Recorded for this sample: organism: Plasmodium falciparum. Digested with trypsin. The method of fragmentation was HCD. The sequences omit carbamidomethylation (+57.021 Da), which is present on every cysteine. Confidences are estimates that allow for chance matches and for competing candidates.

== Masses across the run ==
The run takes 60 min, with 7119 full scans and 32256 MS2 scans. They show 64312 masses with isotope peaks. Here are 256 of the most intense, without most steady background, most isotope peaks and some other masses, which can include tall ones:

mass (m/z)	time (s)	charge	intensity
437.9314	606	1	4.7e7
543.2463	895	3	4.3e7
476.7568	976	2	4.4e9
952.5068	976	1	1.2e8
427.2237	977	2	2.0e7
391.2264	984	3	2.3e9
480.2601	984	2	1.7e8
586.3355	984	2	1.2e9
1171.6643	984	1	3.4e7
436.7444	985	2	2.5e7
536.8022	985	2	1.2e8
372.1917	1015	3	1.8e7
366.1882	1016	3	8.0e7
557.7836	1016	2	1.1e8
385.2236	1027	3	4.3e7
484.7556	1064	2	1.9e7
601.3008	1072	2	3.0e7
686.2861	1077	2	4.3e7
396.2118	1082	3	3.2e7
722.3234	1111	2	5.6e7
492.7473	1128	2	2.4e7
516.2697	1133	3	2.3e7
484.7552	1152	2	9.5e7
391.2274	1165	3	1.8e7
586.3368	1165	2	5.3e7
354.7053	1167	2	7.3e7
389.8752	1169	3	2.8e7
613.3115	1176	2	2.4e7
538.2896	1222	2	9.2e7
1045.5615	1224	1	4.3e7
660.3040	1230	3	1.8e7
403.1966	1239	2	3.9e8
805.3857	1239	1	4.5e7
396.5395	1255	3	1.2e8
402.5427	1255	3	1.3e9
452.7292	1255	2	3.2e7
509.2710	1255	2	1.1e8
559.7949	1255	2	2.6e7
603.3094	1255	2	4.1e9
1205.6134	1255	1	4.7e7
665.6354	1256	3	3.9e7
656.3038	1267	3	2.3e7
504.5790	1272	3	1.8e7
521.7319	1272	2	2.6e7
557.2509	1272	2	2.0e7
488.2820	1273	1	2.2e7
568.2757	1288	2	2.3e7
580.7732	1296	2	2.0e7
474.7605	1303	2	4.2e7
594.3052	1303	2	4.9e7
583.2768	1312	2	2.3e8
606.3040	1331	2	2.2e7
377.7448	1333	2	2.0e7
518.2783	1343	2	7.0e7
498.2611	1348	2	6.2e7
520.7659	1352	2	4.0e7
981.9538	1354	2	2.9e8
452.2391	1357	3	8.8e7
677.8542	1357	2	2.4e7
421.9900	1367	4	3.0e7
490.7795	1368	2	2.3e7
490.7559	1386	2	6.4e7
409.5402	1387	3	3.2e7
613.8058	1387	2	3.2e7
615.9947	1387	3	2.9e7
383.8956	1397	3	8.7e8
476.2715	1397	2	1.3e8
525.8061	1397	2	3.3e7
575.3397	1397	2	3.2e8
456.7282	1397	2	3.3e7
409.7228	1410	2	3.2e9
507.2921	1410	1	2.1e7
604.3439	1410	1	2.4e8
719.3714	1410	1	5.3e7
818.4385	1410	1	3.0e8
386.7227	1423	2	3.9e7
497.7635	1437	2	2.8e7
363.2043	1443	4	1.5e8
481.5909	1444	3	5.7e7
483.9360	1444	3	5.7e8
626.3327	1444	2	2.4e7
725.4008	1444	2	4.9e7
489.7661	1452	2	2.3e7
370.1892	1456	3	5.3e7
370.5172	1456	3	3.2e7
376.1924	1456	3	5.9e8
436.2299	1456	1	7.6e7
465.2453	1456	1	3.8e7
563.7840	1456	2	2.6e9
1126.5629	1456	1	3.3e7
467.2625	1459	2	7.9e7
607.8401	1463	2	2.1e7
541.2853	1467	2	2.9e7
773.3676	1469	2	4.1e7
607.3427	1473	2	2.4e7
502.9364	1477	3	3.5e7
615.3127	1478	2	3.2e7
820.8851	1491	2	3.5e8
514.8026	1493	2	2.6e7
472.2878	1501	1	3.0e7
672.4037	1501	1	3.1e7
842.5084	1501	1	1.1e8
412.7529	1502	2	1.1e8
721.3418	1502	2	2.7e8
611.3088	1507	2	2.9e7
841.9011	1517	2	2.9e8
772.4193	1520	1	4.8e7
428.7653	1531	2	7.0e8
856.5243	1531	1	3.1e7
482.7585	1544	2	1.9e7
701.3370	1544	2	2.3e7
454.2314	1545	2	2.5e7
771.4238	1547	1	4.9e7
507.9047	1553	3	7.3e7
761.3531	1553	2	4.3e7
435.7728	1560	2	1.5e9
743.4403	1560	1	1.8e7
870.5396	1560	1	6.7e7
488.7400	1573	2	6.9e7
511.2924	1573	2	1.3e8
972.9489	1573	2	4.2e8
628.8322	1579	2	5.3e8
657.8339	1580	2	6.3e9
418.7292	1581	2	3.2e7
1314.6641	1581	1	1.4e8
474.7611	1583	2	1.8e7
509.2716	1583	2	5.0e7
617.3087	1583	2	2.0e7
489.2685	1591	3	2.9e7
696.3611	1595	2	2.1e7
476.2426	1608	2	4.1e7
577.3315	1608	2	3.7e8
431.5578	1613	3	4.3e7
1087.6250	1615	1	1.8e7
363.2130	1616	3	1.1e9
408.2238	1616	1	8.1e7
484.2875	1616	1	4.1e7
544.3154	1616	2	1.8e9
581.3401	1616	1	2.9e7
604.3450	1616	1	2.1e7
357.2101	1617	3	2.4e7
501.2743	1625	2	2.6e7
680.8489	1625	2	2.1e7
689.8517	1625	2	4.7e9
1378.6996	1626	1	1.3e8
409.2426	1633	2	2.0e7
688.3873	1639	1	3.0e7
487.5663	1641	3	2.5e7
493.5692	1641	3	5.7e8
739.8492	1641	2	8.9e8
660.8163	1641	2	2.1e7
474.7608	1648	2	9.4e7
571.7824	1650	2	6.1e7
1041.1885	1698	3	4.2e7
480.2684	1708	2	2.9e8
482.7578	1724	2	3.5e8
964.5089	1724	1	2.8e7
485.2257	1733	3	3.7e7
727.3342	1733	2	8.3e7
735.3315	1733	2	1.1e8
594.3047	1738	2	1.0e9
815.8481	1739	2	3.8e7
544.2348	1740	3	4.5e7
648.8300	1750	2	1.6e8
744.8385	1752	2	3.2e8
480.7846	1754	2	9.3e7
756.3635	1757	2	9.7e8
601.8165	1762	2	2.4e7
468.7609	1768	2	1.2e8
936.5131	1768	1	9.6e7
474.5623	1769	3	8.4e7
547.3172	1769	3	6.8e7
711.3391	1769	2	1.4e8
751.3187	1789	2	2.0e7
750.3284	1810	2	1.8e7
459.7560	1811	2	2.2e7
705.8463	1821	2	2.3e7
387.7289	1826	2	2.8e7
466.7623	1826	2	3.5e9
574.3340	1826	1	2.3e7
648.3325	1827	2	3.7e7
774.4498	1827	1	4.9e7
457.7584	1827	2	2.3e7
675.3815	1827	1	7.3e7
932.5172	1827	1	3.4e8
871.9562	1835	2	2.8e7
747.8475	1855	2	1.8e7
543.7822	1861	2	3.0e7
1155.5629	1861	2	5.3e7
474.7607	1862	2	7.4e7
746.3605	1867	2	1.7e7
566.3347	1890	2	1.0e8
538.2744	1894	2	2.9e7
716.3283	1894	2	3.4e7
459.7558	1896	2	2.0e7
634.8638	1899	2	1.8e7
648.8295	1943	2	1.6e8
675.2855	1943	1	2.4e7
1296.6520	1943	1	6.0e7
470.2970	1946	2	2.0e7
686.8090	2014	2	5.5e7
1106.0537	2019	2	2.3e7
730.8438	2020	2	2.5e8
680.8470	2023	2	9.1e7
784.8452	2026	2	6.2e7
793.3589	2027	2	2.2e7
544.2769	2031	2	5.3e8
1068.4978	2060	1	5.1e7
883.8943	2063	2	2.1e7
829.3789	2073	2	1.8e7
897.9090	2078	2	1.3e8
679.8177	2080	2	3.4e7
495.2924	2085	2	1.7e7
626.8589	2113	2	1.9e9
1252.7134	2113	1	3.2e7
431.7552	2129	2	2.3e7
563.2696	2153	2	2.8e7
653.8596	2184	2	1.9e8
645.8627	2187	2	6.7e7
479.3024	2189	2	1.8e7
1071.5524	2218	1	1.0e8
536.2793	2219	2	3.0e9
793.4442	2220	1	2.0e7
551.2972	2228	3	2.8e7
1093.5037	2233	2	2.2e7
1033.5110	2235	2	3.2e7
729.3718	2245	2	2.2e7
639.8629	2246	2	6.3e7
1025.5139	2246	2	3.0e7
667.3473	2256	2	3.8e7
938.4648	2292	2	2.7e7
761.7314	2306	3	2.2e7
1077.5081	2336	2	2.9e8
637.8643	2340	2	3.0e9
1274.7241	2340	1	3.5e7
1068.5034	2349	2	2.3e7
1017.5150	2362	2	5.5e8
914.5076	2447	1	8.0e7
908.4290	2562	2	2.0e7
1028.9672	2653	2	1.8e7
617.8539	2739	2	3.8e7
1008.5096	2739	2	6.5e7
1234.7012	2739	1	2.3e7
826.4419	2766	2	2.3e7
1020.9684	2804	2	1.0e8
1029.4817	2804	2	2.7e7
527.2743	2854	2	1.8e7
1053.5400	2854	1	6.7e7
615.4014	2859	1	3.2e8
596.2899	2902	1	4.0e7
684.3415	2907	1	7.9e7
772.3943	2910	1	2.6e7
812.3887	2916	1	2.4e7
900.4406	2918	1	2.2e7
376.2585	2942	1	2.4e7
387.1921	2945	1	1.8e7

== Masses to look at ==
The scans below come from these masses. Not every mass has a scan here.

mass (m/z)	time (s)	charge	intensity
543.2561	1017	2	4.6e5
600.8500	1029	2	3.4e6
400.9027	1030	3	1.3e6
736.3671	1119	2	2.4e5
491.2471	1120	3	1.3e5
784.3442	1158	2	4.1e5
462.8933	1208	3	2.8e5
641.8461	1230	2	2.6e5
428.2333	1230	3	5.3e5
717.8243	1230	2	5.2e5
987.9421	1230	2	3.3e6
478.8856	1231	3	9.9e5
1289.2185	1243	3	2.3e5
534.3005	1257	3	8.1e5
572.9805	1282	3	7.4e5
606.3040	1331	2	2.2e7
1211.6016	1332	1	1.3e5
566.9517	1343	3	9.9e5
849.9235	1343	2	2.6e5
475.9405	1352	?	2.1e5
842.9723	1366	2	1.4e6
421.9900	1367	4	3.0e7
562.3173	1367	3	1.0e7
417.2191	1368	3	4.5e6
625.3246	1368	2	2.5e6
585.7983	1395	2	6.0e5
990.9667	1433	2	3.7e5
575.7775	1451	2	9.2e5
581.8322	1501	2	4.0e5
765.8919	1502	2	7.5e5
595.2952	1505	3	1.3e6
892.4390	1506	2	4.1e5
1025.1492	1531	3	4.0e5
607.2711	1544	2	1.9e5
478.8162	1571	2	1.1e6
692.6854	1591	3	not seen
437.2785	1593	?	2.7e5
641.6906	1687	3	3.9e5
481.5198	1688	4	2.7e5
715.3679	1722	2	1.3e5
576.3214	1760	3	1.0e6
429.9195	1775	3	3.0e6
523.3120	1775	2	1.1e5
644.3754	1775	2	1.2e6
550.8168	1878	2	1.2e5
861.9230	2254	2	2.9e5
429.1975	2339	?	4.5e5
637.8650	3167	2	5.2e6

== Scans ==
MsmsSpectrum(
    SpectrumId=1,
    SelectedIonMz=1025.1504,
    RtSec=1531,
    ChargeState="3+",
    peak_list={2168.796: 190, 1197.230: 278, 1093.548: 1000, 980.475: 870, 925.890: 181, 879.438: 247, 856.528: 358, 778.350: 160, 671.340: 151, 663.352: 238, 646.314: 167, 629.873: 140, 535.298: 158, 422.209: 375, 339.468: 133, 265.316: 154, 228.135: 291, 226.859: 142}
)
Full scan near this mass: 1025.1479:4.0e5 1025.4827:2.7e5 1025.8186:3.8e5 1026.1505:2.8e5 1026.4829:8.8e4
Fragment matches: 422.21 y4; 535.30 y5; 663.35 y6; 879.44 y8; 980.48 y9; 1093.55 y10; 228.14 b2; 925.89 b16-NH3++
Suggested sequence: INNQENNNNNNNKNNNIITTDQIGSMK [0.90]

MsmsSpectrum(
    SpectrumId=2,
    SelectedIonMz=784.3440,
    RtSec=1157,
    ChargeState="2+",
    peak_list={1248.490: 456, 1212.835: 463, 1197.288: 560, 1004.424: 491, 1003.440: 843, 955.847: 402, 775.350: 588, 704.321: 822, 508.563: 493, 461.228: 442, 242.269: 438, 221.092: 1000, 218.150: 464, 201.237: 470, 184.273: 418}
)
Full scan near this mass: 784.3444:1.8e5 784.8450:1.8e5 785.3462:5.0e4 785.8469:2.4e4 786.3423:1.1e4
Fragment matches: 218.15 y2; 461.23 y4; 704.32 y6; 775.35 y7; 1003.44 y9; 221.09 b2
Suggested sequence: YGVNMNNANENEAK [0.90]

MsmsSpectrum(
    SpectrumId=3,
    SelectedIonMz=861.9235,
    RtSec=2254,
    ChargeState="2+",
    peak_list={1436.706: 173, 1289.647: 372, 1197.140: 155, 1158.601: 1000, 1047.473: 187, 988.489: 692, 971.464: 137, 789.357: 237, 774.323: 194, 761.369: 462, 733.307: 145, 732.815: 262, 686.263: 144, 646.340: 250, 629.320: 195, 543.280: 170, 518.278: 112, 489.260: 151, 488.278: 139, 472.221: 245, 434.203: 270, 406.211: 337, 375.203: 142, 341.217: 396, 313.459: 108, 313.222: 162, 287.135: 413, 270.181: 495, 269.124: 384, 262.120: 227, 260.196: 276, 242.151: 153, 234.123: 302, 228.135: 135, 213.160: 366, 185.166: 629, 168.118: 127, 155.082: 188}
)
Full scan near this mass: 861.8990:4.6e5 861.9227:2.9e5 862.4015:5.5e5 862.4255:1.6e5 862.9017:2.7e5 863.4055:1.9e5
Fragment matches: 260.20 y2; 518.28 y4; 646.34 y5; 761.37 y6; 988.49 y8; 1158.60 y10; 1289.65 y11; 1436.71 y12; 287.14 b3; 434.20 b4; 629.32 y5-NH3; 971.46 y8-NH3; 155.08 b2-H2O; 269.12 b3-H2O; 406.21 a4; 228.14 IN internal; 234.12 NF-CO internal; 262.12 NF internal; 341.22 INI internal
Suggested sequence: ATNFMGINIDQEELK [0.99]

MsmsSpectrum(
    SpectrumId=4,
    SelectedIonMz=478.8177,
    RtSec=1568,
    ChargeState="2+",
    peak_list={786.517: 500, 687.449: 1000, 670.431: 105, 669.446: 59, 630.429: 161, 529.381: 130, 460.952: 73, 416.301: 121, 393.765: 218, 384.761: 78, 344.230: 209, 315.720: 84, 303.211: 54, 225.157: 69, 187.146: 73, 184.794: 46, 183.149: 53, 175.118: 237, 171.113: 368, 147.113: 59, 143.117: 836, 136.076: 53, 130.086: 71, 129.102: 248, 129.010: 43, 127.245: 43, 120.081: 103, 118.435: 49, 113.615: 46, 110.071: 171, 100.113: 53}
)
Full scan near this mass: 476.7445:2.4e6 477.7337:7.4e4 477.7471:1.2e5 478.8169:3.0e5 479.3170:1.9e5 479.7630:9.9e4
Fragment matches: 175.12 y1; 303.21 y2; 416.30 y3; 529.38 y4; 630.43 y5; 315.72 y5++; 687.45 y6; 344.23 y6++; 786.52 y7; 393.77 y7++; 171.11 b2; 669.45 y6-H2O; 670.43 y6-NH3; 384.76 y7-H2O++; 143.12 a2
Suggested sequence: GLVGTIIKR [0.99]

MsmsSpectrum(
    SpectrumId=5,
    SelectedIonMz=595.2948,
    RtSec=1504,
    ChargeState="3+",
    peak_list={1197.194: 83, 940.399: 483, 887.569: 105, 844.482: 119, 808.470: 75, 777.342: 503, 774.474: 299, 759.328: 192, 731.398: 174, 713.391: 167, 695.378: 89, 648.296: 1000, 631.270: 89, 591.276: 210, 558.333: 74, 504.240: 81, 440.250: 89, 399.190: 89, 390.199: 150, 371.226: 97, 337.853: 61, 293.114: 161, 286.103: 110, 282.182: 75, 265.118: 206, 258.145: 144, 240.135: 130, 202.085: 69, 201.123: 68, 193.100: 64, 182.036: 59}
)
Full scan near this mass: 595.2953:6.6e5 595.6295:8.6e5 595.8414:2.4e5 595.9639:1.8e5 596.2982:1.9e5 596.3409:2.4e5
Fragment matches: 390.20 y3; 504.24 y4; 591.28 y5; 648.30 y6; 777.34 y7; 940.40 y8; 258.15 b2; 371.23 b3; 731.40 b7; 844.48 b8; 631.27 y6-NH3; 759.33 y7-H2O; 240.14 b2-H2O; 440.25 b4-H2O; 713.39 b7-H2O; 201.12 LS internal; 202.09 SN internal; 265.12 YE-CO internal; 293.11 YE internal
Suggested sequence: EKLSVSSIYEGSNNEK [0.99]

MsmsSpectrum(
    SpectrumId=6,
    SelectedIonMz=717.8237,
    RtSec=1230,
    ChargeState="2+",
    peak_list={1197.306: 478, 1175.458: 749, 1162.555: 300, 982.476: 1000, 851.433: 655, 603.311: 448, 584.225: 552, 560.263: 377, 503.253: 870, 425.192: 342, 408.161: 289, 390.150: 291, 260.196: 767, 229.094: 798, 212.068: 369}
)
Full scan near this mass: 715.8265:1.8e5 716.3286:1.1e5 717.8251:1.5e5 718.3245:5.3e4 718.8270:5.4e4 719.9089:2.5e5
Fragment matches: 260.20 y2; 603.31 y5; 851.43 y7; 982.48 y8; 560.26 y9++; 229.09 b2; 584.23 b5; 1175.46 b10; 212.07 b2-NH3; 408.16 b7-NH3++
Suggested sequence: NNSHMTFNNDIK [0.99]

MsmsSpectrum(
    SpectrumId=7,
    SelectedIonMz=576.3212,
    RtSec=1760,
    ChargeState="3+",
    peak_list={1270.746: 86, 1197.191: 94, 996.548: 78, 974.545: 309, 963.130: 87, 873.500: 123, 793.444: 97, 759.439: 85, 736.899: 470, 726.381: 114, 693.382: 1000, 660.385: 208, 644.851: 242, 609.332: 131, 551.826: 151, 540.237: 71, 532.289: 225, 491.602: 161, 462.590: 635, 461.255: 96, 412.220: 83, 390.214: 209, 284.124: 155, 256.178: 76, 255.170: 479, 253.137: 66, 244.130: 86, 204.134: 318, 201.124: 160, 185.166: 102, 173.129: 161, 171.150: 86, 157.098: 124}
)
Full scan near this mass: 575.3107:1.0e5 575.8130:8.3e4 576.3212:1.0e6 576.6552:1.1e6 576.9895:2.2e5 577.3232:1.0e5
Fragment matches: 204.13 y2; 390.21 y3; 461.26 y4; 532.29 y5; 660.39 y6; 759.44 y7; 873.50 y8; 974.55 y9; 551.83 y10++; 609.33 y11++; 644.85 y12++; 693.38 y13++; 462.59 y13+++; 736.90 y14++; 491.60 y14+++; 793.44 y15++; 255.17 b2; 173.13 LS-CO internal; 201.12 LS internal; 244.13 DK internal; 284.12 PAD internal; 412.22 PADK internal
Suggested sequence: [+42.0106]-VLSPADKTNVKAAWGK [0.99]

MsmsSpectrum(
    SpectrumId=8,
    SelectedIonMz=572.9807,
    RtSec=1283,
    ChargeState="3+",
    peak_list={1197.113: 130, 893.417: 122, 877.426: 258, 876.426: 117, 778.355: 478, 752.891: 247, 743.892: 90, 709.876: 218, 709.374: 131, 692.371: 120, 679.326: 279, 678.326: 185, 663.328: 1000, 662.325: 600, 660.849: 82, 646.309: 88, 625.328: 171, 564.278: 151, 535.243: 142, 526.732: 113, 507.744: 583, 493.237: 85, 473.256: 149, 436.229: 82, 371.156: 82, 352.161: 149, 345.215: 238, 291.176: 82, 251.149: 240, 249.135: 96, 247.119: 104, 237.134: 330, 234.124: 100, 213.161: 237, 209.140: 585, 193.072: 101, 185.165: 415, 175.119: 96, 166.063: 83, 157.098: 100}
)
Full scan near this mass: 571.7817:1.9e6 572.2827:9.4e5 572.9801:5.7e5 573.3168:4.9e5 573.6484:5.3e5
Fragment matches: 493.24 y4; 247.12 y4++; 564.28 y5; 692.37 y6; 625.33 y11++; 660.85 y12++; 709.37 y13++; 752.89 y14++; 213.16 b2; 743.89 y14-H2O++; 185.17 a2; 371.16 SPAD internal; 709.88 y13++ M+1
Suggested sequence: VLSPADKTNVKAAW[+31.9898]GK [0.40]; else other [0.60]

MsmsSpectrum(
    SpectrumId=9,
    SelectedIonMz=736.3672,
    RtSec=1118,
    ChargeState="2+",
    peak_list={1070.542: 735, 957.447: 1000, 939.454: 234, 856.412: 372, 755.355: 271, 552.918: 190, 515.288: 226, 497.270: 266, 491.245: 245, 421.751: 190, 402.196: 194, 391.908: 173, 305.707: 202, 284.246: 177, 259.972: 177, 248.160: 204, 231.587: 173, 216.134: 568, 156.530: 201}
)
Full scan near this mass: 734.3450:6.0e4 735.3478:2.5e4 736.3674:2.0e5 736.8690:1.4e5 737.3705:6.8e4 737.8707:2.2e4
Fragment matches: 248.16 y2; 491.25 y4; 755.36 y6; 856.41 y7; 957.45 y8; 1070.54 y9; 402.20 b4; 515.29 b5; 939.45 y8-H2O; 497.27 b5-H2O; 216.13 SK internal
Suggested sequence: DASKLTTTYDQTK [0.99]

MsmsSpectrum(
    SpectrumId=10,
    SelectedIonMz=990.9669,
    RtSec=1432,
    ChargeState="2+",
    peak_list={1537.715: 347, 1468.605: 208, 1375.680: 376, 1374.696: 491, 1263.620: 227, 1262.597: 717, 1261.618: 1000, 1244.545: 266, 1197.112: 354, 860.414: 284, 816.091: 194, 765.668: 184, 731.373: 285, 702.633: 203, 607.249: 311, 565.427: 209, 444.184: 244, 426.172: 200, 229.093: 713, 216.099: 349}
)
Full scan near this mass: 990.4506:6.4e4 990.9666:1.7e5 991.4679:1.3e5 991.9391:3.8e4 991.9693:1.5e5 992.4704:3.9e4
Fragment matches: 731.37 y6; 860.41 y7; 1261.62 y11; 1374.70 y12; 229.09 b2; 444.18 b4; 607.25 b5; 426.17 b4-H2O; 216.10 SQ internal
Suggested sequence: NNSQYISTNVENENLNK [0.90]

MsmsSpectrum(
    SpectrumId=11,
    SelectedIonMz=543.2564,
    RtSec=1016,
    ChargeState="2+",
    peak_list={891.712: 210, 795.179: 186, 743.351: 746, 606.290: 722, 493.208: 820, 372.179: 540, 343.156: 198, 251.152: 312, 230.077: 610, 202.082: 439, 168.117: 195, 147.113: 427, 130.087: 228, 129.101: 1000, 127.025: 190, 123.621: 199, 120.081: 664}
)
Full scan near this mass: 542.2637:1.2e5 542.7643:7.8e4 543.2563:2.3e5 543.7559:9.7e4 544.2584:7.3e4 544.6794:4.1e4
Fragment matches: 147.11 y1; 493.21 y4; 606.29 y5; 743.35 y6; 372.18 y6++; 230.08 b2; 129.10 y1-H2O; 130.09 y1-NH3; 202.08 a2; 251.15 IH internal
Suggested sequence: NDIHICGEK [0.99]

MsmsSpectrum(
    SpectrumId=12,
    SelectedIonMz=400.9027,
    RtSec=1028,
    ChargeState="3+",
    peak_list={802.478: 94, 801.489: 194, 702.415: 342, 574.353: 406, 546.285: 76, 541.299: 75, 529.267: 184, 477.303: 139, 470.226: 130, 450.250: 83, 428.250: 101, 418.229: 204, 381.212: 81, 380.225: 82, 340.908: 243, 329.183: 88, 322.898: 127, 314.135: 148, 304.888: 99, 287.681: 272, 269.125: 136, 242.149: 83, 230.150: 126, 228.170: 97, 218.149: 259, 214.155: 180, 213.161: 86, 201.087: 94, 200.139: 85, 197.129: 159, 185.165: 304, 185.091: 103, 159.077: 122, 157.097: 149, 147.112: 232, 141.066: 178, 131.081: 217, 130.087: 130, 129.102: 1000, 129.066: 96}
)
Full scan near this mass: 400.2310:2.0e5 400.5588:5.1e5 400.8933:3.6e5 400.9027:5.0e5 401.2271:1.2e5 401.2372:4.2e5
Fragment matches: 147.11 y1; 477.30 y4; 574.35 y5; 287.68 y5++; 702.42 y7; 801.49 y8; 159.08 b2; 129.10 y1-H2O; 130.09 y1-NH3; 230.15 y4-H2O++; 141.07 b2-H2O; 269.13 b3-H2O; 131.08 a2; 428.25 PTTK internal
Suggested sequence: GTQIVGAPTTKK [0.99]

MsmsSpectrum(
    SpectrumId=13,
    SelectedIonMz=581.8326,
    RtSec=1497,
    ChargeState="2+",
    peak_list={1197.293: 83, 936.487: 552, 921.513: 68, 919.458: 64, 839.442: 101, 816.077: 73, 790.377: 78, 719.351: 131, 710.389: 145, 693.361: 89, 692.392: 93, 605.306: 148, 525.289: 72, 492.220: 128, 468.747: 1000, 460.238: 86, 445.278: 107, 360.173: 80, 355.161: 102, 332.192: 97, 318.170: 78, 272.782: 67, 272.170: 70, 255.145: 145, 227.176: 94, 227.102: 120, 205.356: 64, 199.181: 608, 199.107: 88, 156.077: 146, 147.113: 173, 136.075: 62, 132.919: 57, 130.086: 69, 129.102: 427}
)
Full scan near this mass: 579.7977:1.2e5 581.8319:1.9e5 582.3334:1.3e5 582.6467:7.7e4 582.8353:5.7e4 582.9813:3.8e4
Fragment matches: 147.11 y1; 332.19 y3; 445.28 y4; 710.39 y6; 839.44 y7; 936.49 y8; 468.75 y8++; 525.29 y9++; 227.18 b2; 129.10 y1-H2O; 130.09 y1-NH3; 693.36 y6-NH3; 919.46 y8-NH3; 460.24 y8-NH3++; 199.18 a2; 199.11 PE-CO internal; 227.10 PE internal; 355.16 PEQ internal; 492.22 PEQH internal; 605.31 PEQHL internal
Suggested sequence: ILPEQHLNAK [0.99]

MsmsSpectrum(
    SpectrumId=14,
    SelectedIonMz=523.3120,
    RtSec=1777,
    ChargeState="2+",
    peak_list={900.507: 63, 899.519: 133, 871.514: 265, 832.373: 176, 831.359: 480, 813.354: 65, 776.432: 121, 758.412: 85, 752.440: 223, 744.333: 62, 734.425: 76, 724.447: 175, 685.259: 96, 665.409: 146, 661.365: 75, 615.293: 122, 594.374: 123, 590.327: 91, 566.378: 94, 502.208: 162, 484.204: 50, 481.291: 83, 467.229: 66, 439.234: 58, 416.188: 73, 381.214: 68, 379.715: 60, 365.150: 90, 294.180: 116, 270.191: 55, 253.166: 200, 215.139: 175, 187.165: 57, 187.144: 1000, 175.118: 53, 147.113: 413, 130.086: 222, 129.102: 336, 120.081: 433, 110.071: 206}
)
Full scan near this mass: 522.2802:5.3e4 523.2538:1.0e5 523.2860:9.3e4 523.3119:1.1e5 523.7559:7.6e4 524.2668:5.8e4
Fragment matches: 147.11 y1; 294.18 y2; 381.21 y3; 776.43 y7; 270.19 b2; 481.29 b4; 594.37 b5; 665.41 b6; 752.44 b7; 899.52 b8; 129.10 y1-H2O; 130.09 y1-NH3; 661.37 y6-H2O; 758.41 y7-H2O; 379.72 y7-H2O++; 253.17 b2-NH3; 734.43 b7-H2O; 566.38 a5; 724.45 a7; 871.51 a8; 120.08 immonium F
Suggested sequence: IRPNIASFK [0.99]

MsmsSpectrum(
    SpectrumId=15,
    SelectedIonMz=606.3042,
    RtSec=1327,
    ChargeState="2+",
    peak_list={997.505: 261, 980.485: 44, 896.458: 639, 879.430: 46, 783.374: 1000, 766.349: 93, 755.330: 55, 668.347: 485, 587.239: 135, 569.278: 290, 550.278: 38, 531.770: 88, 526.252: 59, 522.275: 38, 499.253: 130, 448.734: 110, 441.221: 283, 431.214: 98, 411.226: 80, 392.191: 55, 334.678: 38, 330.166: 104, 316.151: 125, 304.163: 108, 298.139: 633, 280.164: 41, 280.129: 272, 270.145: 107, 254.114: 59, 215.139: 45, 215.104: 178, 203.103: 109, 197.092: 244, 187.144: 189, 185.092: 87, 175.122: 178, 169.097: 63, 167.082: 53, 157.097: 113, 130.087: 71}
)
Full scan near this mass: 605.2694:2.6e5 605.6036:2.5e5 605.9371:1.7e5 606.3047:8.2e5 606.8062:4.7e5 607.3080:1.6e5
Fragment matches: 175.12 y1; 304.16 y2; 441.22 y3; 569.28 y4; 668.35 y5; 334.68 y5++; 783.37 y6; 392.19 y6++; 896.46 y7; 448.73 y7++; 997.51 y8; 499.25 y8++; 215.10 b2; 316.15 b3; 766.35 y6-NH3; 879.43 y7-NH3; 980.49 y8-NH3; 197.09 b2-H2O; 298.14 b3-H2O; 411.23 b4-H2O; 526.25 b5-H2O; 185.09 TT-H2O internal; 187.14 TL-CO internal; 203.10 TT internal; 215.14 TL internal; 330.17 TLD internal; 431.21 TTLD internal
Suggested sequence: [+42.0106]-ATTLDVQHER [0.99]

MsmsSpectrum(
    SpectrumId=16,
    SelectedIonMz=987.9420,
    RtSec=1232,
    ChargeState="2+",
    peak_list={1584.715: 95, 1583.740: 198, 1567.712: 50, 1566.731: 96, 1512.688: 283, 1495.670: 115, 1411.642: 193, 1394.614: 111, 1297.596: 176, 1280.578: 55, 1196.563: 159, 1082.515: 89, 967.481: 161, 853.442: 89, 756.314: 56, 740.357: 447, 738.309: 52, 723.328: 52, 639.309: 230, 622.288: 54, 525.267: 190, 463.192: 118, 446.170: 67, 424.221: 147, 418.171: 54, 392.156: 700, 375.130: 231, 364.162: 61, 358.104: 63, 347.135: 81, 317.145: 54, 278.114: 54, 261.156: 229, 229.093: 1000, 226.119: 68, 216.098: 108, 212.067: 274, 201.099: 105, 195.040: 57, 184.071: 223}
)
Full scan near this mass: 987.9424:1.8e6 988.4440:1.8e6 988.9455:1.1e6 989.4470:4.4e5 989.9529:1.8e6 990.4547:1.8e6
Fragment matches: 261.16 y2; 424.22 y3; 525.27 y4; 639.31 y5; 740.36 y6; 853.44 y7; 967.48 y8; 1082.52 y9; 1196.56 y10; 1297.60 y11; 1411.64 y12; 1512.69 y13; 1583.74 y14; 229.09 b2; 392.16 b3; 463.19 b4; 622.29 y5-NH3; 723.33 y6-NH3; 1280.58 y11-NH3; 1394.61 y12-NH3; 1495.67 y13-NH3; 212.07 b2-NH3; 375.13 b3-NH3; 446.17 b4-NH3; 201.10 a2; 364.16 a3; 216.10 TN internal; 278.11 NY internal; 317.15 TNT internal
Suggested sequence: NNYATNTNDNITNTYNK [0.99]

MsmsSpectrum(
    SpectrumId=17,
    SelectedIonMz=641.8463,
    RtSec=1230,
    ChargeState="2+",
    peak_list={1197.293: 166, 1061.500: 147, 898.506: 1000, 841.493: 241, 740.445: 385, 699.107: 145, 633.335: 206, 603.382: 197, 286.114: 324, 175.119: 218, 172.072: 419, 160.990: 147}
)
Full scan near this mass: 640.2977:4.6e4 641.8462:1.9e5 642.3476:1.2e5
Fragment matches: 175.12 y1; 603.38 y5; 740.45 y6; 841.49 y7; 898.51 y8; 172.07 b2; 286.11 b3; 633.34 p-NH3++
Suggested sequence: GNNVGTHTTLLR [0.99]

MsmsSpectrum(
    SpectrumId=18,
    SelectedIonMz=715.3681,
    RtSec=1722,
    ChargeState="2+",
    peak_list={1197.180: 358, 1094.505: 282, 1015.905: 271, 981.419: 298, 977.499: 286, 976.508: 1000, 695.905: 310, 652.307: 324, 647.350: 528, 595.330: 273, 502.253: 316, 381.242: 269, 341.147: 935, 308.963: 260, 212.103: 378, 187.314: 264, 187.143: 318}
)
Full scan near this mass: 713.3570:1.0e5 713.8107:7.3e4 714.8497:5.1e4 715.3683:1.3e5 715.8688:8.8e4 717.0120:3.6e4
Fragment matches: 647.35 y6; 976.51 y9; 212.10 b2; 341.15 b3; 652.31 b6-H2O
Suggested sequence: PNEISEISLANSR [0.90]

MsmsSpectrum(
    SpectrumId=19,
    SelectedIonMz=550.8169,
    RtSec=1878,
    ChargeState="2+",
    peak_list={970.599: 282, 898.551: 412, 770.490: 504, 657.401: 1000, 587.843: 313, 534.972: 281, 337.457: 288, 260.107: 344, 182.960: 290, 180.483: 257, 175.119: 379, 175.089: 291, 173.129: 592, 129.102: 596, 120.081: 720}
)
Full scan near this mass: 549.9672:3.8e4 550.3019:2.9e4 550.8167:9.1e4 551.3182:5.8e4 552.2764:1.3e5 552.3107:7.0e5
Fragment matches: 175.12 y1; 657.40 y6; 770.49 y7; 898.55 y9; 260.11 b3; 175.09 a2
Suggested sequence: MAGAIAQGLIR [0.95]

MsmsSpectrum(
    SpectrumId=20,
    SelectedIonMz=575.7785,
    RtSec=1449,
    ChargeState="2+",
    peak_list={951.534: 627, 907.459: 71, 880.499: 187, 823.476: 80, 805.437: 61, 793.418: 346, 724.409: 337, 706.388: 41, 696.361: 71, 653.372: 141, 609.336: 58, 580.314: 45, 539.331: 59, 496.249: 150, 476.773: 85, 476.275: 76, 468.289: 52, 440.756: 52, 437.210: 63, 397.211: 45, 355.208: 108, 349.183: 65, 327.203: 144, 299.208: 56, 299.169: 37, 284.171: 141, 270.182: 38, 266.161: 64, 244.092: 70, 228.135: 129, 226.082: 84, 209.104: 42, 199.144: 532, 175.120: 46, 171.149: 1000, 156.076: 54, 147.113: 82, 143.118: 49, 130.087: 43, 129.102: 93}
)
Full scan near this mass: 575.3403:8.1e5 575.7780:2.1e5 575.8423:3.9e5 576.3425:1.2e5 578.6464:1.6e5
Fragment matches: 175.12 y1; 349.18 y3; 496.25 y4; 609.34 y5; 696.36 y6; 793.42 y7; 397.21 y7++; 907.46 y8; 244.09 b2; 226.08 b2-H2O
Suggested sequence: ENNPSLFSSR [0.99]
Looks chimeric with: VVAGVANALAHK (2+, m/z 575.34): 147.11 y1; 199.14 b2; 270.18 b3; 284.17 y2; 327.20 b4; 355.21 y3; 468.29 y4; 539.33 y5; 653.37 y6; 724.41 y7; 823.48 y8; 880.50 y9; 951.53 y10

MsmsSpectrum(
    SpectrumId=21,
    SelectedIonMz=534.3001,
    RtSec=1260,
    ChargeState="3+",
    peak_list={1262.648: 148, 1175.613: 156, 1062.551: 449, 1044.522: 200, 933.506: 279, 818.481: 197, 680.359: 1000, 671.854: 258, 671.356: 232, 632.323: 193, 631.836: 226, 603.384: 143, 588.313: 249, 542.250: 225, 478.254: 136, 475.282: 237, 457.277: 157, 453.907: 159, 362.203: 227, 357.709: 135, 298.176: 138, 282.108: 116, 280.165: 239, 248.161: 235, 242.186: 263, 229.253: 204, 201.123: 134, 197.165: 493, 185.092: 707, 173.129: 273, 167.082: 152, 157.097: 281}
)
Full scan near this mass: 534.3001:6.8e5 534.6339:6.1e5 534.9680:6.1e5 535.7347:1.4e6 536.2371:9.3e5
Fragment matches: 248.16 y2; 362.20 y3; 475.28 y4; 603.38 y5; 818.48 y7; 933.51 y8; 1062.55 y9; 1175.61 y10; 588.31 y10++; 1262.65 y11; 631.84 y11++; 680.36 y12++; 453.91 y12+++; 242.19 b2; 457.28 y4-H2O; 357.71 y6-NH3++; 1044.52 y9-H2O; 671.36 y12-H2O++; 671.85 y12-NH3++; 157.10 PS-CO internal; 167.08 PS-H2O internal; 173.13 SI-CO internal; 185.09 PS internal; 201.12 SI internal; 280.17 IPS-H2O internal; 298.18 IPS internal; 542.25 PSIED internal
Suggested sequence: KIPSIEDSQKINTK [0.99]

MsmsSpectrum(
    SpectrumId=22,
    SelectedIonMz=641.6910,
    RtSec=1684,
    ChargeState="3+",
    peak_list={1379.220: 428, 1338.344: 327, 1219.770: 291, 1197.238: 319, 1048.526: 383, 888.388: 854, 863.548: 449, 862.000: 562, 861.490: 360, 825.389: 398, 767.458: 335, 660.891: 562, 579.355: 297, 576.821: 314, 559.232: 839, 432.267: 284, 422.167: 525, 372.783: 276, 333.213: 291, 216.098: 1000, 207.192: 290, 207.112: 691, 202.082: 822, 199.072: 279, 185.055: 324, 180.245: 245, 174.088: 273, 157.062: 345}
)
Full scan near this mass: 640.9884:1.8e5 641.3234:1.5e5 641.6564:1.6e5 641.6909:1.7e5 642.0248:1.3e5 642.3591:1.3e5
Fragment matches: 333.21 y3; 579.36 y5; 863.55 y8; 432.27 y8++; 660.89 y12++; 767.46 y14++; 861.49 y16++; 202.08 b2; 185.06 b2-NH3; 174.09 a2
Suggested sequence: SNSTNVTLKDGKVVFSVK [0.90]

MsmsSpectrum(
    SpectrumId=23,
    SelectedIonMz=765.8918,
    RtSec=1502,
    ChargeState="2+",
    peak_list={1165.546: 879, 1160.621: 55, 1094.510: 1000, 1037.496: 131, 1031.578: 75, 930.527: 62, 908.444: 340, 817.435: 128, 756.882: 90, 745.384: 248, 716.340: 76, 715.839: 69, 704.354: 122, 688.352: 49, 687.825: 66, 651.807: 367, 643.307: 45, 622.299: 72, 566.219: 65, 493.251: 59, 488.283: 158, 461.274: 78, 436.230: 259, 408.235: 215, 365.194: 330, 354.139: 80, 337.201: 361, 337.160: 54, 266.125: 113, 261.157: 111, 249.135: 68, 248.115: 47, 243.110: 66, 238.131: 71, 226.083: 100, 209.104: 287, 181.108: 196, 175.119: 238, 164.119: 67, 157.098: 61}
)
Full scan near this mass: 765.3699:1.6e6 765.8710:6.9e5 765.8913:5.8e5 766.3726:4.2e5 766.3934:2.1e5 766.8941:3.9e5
Fragment matches: 261.16 y2; 461.27 y4; 704.35 y6; 930.53 y8; 1031.58 y9; 1160.62 y10; 243.11 b2; 226.08 b2-NH3; 354.14 b3-NH3; 756.88 p-H2O++
Suggested sequence: QNQETIINESINK [0.90]

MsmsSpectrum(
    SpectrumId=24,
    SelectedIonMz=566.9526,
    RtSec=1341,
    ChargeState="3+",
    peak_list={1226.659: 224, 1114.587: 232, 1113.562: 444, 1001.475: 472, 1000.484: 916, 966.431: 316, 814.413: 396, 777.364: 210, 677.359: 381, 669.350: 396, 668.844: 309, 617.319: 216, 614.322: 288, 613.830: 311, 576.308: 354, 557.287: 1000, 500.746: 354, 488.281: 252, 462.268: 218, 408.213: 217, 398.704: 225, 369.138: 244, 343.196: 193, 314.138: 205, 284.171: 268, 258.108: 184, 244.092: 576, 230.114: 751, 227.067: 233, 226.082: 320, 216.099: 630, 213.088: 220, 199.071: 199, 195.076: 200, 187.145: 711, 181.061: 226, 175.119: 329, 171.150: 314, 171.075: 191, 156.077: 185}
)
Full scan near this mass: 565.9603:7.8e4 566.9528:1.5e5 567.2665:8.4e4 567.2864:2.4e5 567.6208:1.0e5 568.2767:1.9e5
Fragment matches: 175.12 y1; 462.27 y4; 576.31 y5; 677.36 y6; 814.41 y7; 1000.48 y9; 500.75 y9++; 1113.56 y10; 557.29 y10++; 1226.66 y11; 613.83 y11++; 244.09 b2; 398.70 y7-H2O++; 668.84 y12-H2O++; 669.35 y12-NH3++; 226.08 b2-H2O; 227.07 b2-NH3; 216.10 a2; 230.11 TQ internal; 343.20 TQL internal
Suggested sequence: NETQLLGEHTNVSTR [0.99]

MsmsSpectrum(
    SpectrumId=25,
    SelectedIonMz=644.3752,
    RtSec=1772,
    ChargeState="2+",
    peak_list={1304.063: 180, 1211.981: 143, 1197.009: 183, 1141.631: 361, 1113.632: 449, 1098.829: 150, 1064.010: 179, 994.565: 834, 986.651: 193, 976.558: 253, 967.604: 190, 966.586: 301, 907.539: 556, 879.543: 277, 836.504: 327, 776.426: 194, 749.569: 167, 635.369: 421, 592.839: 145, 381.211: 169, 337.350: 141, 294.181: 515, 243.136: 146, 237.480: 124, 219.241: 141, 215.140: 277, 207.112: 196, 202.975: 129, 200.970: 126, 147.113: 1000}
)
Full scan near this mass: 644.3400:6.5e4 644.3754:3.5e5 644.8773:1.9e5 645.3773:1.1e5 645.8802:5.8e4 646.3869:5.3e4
Relative to scan 14, this peptide measures about 242.13 Da heavier. The two peak together, so the shorter may have broken off the longer in the ion source. The peaks in common include scan 14's y1, y2, y3 and y7. Shifted by that mass: that scan's b5 to 836.50 (b7 here), b6 to 907.54 (b8 here), b7 to 994.57 (b9 here), b8 to 1141.63 (b10 here).
Fragment matches: 147.11 y1; 294.18 y2; 381.21 y3; 776.43 y7; 243.14 b2; 836.50 b7; 907.54 b8; 994.57 b9; 1141.63 b10; 976.56 b9-H2O; 215.14 a2; 879.54 a8; 635.37 p-H2O++
Suggested sequence: EIIRPNIASFK [0.99]

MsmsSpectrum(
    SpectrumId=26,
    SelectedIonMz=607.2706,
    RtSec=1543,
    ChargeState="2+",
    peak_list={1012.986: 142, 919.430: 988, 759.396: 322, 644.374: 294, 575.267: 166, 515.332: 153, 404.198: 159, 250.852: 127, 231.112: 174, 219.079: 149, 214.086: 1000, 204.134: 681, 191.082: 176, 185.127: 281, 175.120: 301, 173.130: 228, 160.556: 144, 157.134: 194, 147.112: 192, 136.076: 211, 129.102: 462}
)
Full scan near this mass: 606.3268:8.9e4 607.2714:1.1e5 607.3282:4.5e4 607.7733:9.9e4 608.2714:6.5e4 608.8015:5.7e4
Fragment matches: 175.12 y1; 515.33 y4; 644.37 y5; 759.40 y6; 919.43 y7; 231.11 b2-CH4SO
Suggested sequence: FM[+15.9949]CDENLIR [0.99]

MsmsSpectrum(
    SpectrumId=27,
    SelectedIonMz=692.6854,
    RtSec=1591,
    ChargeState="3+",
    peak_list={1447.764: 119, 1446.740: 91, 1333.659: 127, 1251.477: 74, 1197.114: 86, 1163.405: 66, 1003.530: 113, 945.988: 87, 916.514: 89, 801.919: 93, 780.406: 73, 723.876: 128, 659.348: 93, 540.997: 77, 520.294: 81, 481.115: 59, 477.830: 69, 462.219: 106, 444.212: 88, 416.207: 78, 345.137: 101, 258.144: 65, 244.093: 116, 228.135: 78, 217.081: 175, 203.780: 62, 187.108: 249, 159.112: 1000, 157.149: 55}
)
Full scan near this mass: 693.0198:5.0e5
Fragment matches: 462.22 y4; 916.51 y8; 1333.66 y12; 1446.74 y13; 723.88 y13++; 801.92 y15++; 187.11 b2; 258.14 y2-H2O; 444.21 y4-H2O; 159.11 a2; 217.08 TD internal; 228.14 AGV internal; 244.09 DAG internal
Suggested sequence: SVTDAGVIDSQSVNKLGEEK [0.90]

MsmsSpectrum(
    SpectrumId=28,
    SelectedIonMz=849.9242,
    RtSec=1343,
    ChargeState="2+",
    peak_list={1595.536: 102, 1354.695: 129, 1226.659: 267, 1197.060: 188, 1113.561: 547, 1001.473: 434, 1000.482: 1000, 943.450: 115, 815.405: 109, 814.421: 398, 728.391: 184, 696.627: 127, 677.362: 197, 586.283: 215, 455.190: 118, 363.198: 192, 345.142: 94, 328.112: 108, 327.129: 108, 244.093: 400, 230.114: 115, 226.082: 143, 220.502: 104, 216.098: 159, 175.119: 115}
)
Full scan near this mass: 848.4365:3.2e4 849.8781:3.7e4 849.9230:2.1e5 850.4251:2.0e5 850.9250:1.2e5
The same neutral mass as scan 24, in a different charge state and at about the same time. The peaks in common include that scan's b2, y1, y6, y7, y9, y10 and y11.
Fragment matches: 175.12 y1; 363.20 y3; 677.36 y6; 814.42 y7; 943.45 y8; 1000.48 y9; 1113.56 y10; 1226.66 y11; 1354.70 y12; 728.39 y13++; 244.09 b2; 345.14 b3; 586.28 b5; 226.08 b2-H2O; 327.13 b3-H2O; 328.11 b3-NH3; 455.19 b4-H2O; 216.10 a2; 230.11 TQ internal
Suggested sequence: NETQLLGEHTNVSTR [0.99]

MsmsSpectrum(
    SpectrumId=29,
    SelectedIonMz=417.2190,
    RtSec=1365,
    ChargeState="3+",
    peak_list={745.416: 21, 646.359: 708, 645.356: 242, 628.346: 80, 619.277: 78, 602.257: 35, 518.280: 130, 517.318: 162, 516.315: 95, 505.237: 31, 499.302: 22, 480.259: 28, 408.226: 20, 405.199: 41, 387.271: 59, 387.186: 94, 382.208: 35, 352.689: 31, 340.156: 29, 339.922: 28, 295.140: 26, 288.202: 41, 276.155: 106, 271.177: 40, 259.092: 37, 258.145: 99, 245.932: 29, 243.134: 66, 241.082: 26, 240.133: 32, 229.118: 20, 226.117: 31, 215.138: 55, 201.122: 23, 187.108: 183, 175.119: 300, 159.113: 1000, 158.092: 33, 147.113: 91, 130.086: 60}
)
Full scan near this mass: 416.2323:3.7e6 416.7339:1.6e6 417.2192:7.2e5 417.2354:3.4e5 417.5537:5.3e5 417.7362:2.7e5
Fragment matches: 147.11 y1; 276.16 y2; 405.20 y3; 518.28 y4; 745.42 y6; 505.24 b4; 619.28 b5; 130.09 y1-NH3; 258.15 y2-H2O; 387.19 y3-H2O; 602.26 b5-NH3
Suggested sequence: FDKNNILEEK [0.99]

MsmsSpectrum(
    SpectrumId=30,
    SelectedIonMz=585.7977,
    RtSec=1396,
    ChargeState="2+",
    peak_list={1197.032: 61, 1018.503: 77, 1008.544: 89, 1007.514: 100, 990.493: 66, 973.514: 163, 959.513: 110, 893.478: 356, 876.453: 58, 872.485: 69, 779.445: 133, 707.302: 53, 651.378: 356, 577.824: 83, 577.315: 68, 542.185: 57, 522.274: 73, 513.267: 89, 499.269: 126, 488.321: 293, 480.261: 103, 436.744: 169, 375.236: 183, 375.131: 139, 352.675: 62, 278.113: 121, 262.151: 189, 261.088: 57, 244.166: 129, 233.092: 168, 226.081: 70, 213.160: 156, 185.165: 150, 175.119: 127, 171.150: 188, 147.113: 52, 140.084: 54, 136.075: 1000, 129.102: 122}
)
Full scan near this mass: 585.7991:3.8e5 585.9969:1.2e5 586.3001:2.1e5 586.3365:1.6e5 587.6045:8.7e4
Fragment matches: 175.12 y1; 262.15 y2; 375.24 y3; 488.32 y4; 651.38 y5; 779.45 y6; 893.48 y7; 1007.51 y8; 278.11 b2; 876.45 y7-NH3; 990.49 y8-NH3; 261.09 b2-NH3; 375.13 b3-NH3; 136.08 immonium Y
Suggested sequence: YNNQYIISR [0.99]

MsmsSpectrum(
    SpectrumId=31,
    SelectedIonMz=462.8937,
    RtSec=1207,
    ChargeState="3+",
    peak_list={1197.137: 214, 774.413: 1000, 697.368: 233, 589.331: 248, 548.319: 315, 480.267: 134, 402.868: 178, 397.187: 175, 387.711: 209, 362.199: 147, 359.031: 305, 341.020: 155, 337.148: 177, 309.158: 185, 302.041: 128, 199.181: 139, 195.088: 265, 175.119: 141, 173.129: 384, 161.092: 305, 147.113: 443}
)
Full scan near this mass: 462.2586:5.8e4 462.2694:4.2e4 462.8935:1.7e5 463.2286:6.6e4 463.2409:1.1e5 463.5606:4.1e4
Fragment matches: no ion series assigned
Suggested sequence: no reliable match

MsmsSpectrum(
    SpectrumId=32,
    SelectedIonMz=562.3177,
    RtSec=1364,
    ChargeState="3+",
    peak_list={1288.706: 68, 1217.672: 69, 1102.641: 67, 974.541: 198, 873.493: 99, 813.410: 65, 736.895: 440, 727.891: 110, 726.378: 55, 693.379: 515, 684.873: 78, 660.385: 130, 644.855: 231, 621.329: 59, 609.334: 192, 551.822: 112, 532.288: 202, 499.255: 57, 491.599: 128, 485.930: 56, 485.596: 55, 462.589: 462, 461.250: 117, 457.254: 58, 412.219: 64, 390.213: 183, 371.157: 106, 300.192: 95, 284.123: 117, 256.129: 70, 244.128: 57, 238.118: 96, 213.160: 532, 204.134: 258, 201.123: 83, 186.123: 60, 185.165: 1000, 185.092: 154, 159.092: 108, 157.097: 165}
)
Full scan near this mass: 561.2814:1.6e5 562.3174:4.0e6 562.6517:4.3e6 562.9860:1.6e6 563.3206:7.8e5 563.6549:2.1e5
Compared with scan 7, the neutral mass is about 42.01 Da lighter. The peaks in common include that scan's y9, y10++, y11++, y12++, y13++, y13+++, y14++ and y14+++. Moved by the same mass: that scan's b2 to 213.16.
Fragment matches: 204.13 y2; 390.21 y3; 461.25 y4; 532.29 y5; 660.39 y6; 873.49 y8; 974.54 y9; 1102.64 y10; 551.82 y10++; 1217.67 y11; 609.33 y11++; 1288.71 y12; 644.86 y12++; 693.38 y13++; 462.59 y13+++; 736.90 y14++; 491.60 y14+++; 213.16 b2; 300.19 b3; 186.12 y2-H2O; 684.87 y13-NH3++; 727.89 y14-H2O++; 185.17 a2; 157.10 SP-CO internal; 185.09 SP internal; 201.12 LS internal; 238.12 SPA-H2O internal; 244.13 DK internal; 256.13 SPA internal; 284.12 PAD internal; 371.16 SPAD internal; 412.22 PADK internal; 457.25 KAAW internal; 159.09 immonium W
Suggested sequence: VLSPADKTNVKAAWGK [0.99]

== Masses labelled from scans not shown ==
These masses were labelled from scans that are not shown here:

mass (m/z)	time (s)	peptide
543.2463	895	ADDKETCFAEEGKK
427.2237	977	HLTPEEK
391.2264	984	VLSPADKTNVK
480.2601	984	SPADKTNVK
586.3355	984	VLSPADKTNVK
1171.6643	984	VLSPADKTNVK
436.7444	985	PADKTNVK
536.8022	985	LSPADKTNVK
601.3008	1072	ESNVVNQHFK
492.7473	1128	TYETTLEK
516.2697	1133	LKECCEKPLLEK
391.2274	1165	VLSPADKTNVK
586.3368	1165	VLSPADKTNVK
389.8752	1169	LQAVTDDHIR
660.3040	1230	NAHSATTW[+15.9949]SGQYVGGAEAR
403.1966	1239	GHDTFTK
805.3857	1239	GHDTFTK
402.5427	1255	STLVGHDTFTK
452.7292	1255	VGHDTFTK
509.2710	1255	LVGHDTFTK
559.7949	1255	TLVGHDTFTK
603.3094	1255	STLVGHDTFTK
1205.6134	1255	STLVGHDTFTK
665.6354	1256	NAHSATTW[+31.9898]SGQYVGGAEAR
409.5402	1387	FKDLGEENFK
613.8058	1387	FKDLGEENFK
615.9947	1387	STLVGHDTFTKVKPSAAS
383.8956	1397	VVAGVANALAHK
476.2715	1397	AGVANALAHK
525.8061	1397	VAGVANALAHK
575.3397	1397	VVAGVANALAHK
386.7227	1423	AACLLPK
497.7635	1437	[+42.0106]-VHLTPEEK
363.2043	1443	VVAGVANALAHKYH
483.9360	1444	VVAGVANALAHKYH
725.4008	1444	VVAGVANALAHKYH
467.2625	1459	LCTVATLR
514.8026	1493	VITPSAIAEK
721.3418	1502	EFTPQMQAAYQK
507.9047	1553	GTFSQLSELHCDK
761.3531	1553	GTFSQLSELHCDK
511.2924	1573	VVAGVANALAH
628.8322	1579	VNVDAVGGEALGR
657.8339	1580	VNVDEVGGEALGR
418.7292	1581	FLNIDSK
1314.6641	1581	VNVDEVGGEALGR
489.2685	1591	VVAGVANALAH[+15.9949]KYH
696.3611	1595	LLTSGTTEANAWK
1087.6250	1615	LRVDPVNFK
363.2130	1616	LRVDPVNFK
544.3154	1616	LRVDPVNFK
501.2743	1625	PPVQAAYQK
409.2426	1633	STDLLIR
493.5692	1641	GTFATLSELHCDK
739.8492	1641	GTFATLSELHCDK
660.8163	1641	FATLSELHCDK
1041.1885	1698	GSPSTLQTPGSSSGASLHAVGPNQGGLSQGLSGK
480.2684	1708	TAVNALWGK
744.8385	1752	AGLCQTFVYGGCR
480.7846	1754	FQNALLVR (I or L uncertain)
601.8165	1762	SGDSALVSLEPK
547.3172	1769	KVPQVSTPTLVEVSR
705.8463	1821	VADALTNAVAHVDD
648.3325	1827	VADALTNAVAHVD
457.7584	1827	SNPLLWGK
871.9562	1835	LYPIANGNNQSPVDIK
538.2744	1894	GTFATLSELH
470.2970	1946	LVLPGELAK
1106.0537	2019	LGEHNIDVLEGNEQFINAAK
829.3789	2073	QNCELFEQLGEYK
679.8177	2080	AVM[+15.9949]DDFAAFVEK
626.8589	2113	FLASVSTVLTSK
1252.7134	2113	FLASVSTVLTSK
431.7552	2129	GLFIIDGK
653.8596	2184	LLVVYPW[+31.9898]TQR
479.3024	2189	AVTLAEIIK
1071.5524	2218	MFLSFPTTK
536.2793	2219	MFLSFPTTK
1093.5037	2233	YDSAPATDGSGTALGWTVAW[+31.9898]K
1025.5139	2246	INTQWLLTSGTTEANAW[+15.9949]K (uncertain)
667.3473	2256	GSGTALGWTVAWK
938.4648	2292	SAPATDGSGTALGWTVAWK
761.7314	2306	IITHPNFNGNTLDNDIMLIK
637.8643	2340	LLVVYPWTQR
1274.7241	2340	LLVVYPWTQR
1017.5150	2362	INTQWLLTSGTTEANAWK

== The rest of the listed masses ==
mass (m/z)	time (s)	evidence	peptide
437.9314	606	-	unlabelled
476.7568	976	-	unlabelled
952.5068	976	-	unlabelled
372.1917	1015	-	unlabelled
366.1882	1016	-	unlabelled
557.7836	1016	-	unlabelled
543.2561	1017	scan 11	NDIHICGEK
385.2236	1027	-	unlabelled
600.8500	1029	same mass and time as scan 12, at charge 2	GTQIVGAPTTKK
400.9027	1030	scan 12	GTQIVGAPTTKK
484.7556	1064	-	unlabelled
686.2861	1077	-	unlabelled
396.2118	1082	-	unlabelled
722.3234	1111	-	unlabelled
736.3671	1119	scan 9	DASKLTTTYDQTK
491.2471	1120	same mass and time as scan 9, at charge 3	DASKLTTTYDQTK
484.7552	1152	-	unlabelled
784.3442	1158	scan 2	YGVNMNNANENEAK
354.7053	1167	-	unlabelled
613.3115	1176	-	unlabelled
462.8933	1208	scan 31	unlabelled
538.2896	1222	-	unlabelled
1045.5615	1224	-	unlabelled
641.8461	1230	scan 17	GNNVGTHTTLLR
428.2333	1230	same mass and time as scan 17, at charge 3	GNNVGTHTTLLR
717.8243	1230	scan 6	NNSHMTFNNDIK
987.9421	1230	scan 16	NNYATNTNDNITNTYNK
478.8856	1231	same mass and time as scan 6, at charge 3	NNSHMTFNNDIK
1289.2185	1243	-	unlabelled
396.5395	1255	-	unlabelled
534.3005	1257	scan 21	KIPSIEDSQKINTK
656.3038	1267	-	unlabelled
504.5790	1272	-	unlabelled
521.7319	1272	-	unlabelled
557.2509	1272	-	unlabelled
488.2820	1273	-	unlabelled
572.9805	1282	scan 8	VLSPADKTNVKAAW[+31.9898]GK (only a guess)
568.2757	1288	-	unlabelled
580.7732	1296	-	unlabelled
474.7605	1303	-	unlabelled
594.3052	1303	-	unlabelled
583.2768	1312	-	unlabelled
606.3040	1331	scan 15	[+42.0106]-ATTLDVQHER
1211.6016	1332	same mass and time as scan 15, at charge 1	[+42.0106]-ATTLDVQHER
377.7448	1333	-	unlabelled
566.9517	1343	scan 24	NETQLLGEHTNVSTR
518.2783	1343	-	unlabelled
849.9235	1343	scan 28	NETQLLGEHTNVSTR
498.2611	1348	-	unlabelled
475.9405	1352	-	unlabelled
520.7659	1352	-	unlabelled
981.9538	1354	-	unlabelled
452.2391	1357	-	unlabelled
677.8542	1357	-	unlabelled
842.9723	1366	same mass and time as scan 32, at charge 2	VLSPADKTNVKAAWGK
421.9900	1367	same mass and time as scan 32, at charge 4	VLSPADKTNVKAAWGK
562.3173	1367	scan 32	VLSPADKTNVKAAWGK
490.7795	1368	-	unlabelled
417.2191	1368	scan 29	FDKNNILEEK
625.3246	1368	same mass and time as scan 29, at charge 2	FDKNNILEEK
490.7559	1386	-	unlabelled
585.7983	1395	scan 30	YNNQYIISR
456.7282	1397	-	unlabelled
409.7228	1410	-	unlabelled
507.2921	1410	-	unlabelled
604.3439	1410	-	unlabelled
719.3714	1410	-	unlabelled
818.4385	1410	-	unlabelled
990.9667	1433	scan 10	NNSQYISTNVENENLNK
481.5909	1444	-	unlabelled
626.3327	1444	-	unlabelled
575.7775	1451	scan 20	ENNPSLFSSR
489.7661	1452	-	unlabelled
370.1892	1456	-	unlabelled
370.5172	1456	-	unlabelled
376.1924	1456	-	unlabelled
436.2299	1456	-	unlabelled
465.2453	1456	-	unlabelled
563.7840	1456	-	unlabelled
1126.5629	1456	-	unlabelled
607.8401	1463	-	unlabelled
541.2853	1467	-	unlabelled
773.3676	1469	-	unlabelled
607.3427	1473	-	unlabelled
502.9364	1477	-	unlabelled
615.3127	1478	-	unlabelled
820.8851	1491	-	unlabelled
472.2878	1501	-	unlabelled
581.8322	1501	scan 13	ILPEQHLNAK
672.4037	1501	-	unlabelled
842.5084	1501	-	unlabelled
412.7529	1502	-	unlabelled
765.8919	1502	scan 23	QNQETIINESINK
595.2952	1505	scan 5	EKLSVSSIYEGSNNEK
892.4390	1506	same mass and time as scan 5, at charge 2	EKLSVSSIYEGSNNEK
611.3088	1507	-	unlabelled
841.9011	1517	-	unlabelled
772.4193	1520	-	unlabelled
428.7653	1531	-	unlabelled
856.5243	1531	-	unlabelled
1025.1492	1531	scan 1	INNQENNNNNNNKNNNIITTDQIGSMK
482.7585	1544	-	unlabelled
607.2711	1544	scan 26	FM[+15.9949]CDENLIR
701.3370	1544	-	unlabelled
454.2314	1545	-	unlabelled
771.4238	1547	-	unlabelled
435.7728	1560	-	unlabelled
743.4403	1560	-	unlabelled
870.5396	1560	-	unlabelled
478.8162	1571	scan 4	GLVGTIIKR
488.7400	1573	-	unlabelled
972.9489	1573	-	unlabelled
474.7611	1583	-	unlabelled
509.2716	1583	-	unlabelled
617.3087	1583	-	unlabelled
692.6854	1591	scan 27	SVTDAGVIDSQSVNKLGEEK
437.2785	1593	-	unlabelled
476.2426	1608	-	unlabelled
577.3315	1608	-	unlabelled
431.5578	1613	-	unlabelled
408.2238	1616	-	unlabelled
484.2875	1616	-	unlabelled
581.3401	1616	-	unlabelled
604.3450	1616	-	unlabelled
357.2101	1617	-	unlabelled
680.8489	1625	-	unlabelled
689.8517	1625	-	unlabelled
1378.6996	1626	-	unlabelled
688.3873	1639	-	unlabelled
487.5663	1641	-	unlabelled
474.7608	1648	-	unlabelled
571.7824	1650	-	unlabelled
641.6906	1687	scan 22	SNSTNVTLKDGKVVFSVK
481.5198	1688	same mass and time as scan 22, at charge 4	SNSTNVTLKDGKVVFSVK
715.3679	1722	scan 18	PNEISEISLANSR
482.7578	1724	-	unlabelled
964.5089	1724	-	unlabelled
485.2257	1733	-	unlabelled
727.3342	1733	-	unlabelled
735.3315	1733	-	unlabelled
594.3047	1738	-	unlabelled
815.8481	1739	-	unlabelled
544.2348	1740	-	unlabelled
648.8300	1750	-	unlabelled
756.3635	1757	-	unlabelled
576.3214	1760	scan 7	[+42.0106]-VLSPADKTNVKAAWGK
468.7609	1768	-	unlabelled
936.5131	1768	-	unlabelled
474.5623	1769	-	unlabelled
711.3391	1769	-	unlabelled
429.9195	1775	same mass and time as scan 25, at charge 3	EIIRPNIASFK
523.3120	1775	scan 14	IRPNIASFK
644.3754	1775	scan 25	EIIRPNIASFK
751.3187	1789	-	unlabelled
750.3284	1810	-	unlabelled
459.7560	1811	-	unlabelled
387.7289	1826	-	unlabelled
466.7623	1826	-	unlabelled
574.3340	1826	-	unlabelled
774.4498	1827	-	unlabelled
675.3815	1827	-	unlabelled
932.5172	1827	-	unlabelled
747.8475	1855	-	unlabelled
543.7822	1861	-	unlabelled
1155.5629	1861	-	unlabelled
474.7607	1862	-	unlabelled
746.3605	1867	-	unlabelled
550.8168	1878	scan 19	MAGAIAQGLIR
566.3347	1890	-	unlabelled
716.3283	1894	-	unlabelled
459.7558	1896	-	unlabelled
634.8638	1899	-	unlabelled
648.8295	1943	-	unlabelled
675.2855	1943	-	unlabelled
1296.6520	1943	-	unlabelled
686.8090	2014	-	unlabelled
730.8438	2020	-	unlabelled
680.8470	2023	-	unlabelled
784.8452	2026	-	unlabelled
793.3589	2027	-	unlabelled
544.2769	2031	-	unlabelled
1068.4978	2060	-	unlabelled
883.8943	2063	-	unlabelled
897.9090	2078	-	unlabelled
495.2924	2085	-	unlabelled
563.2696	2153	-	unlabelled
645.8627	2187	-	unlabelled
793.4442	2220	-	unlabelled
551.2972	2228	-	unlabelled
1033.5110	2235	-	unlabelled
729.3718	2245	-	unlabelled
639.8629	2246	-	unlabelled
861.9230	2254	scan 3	ATNFMGINIDQEELK
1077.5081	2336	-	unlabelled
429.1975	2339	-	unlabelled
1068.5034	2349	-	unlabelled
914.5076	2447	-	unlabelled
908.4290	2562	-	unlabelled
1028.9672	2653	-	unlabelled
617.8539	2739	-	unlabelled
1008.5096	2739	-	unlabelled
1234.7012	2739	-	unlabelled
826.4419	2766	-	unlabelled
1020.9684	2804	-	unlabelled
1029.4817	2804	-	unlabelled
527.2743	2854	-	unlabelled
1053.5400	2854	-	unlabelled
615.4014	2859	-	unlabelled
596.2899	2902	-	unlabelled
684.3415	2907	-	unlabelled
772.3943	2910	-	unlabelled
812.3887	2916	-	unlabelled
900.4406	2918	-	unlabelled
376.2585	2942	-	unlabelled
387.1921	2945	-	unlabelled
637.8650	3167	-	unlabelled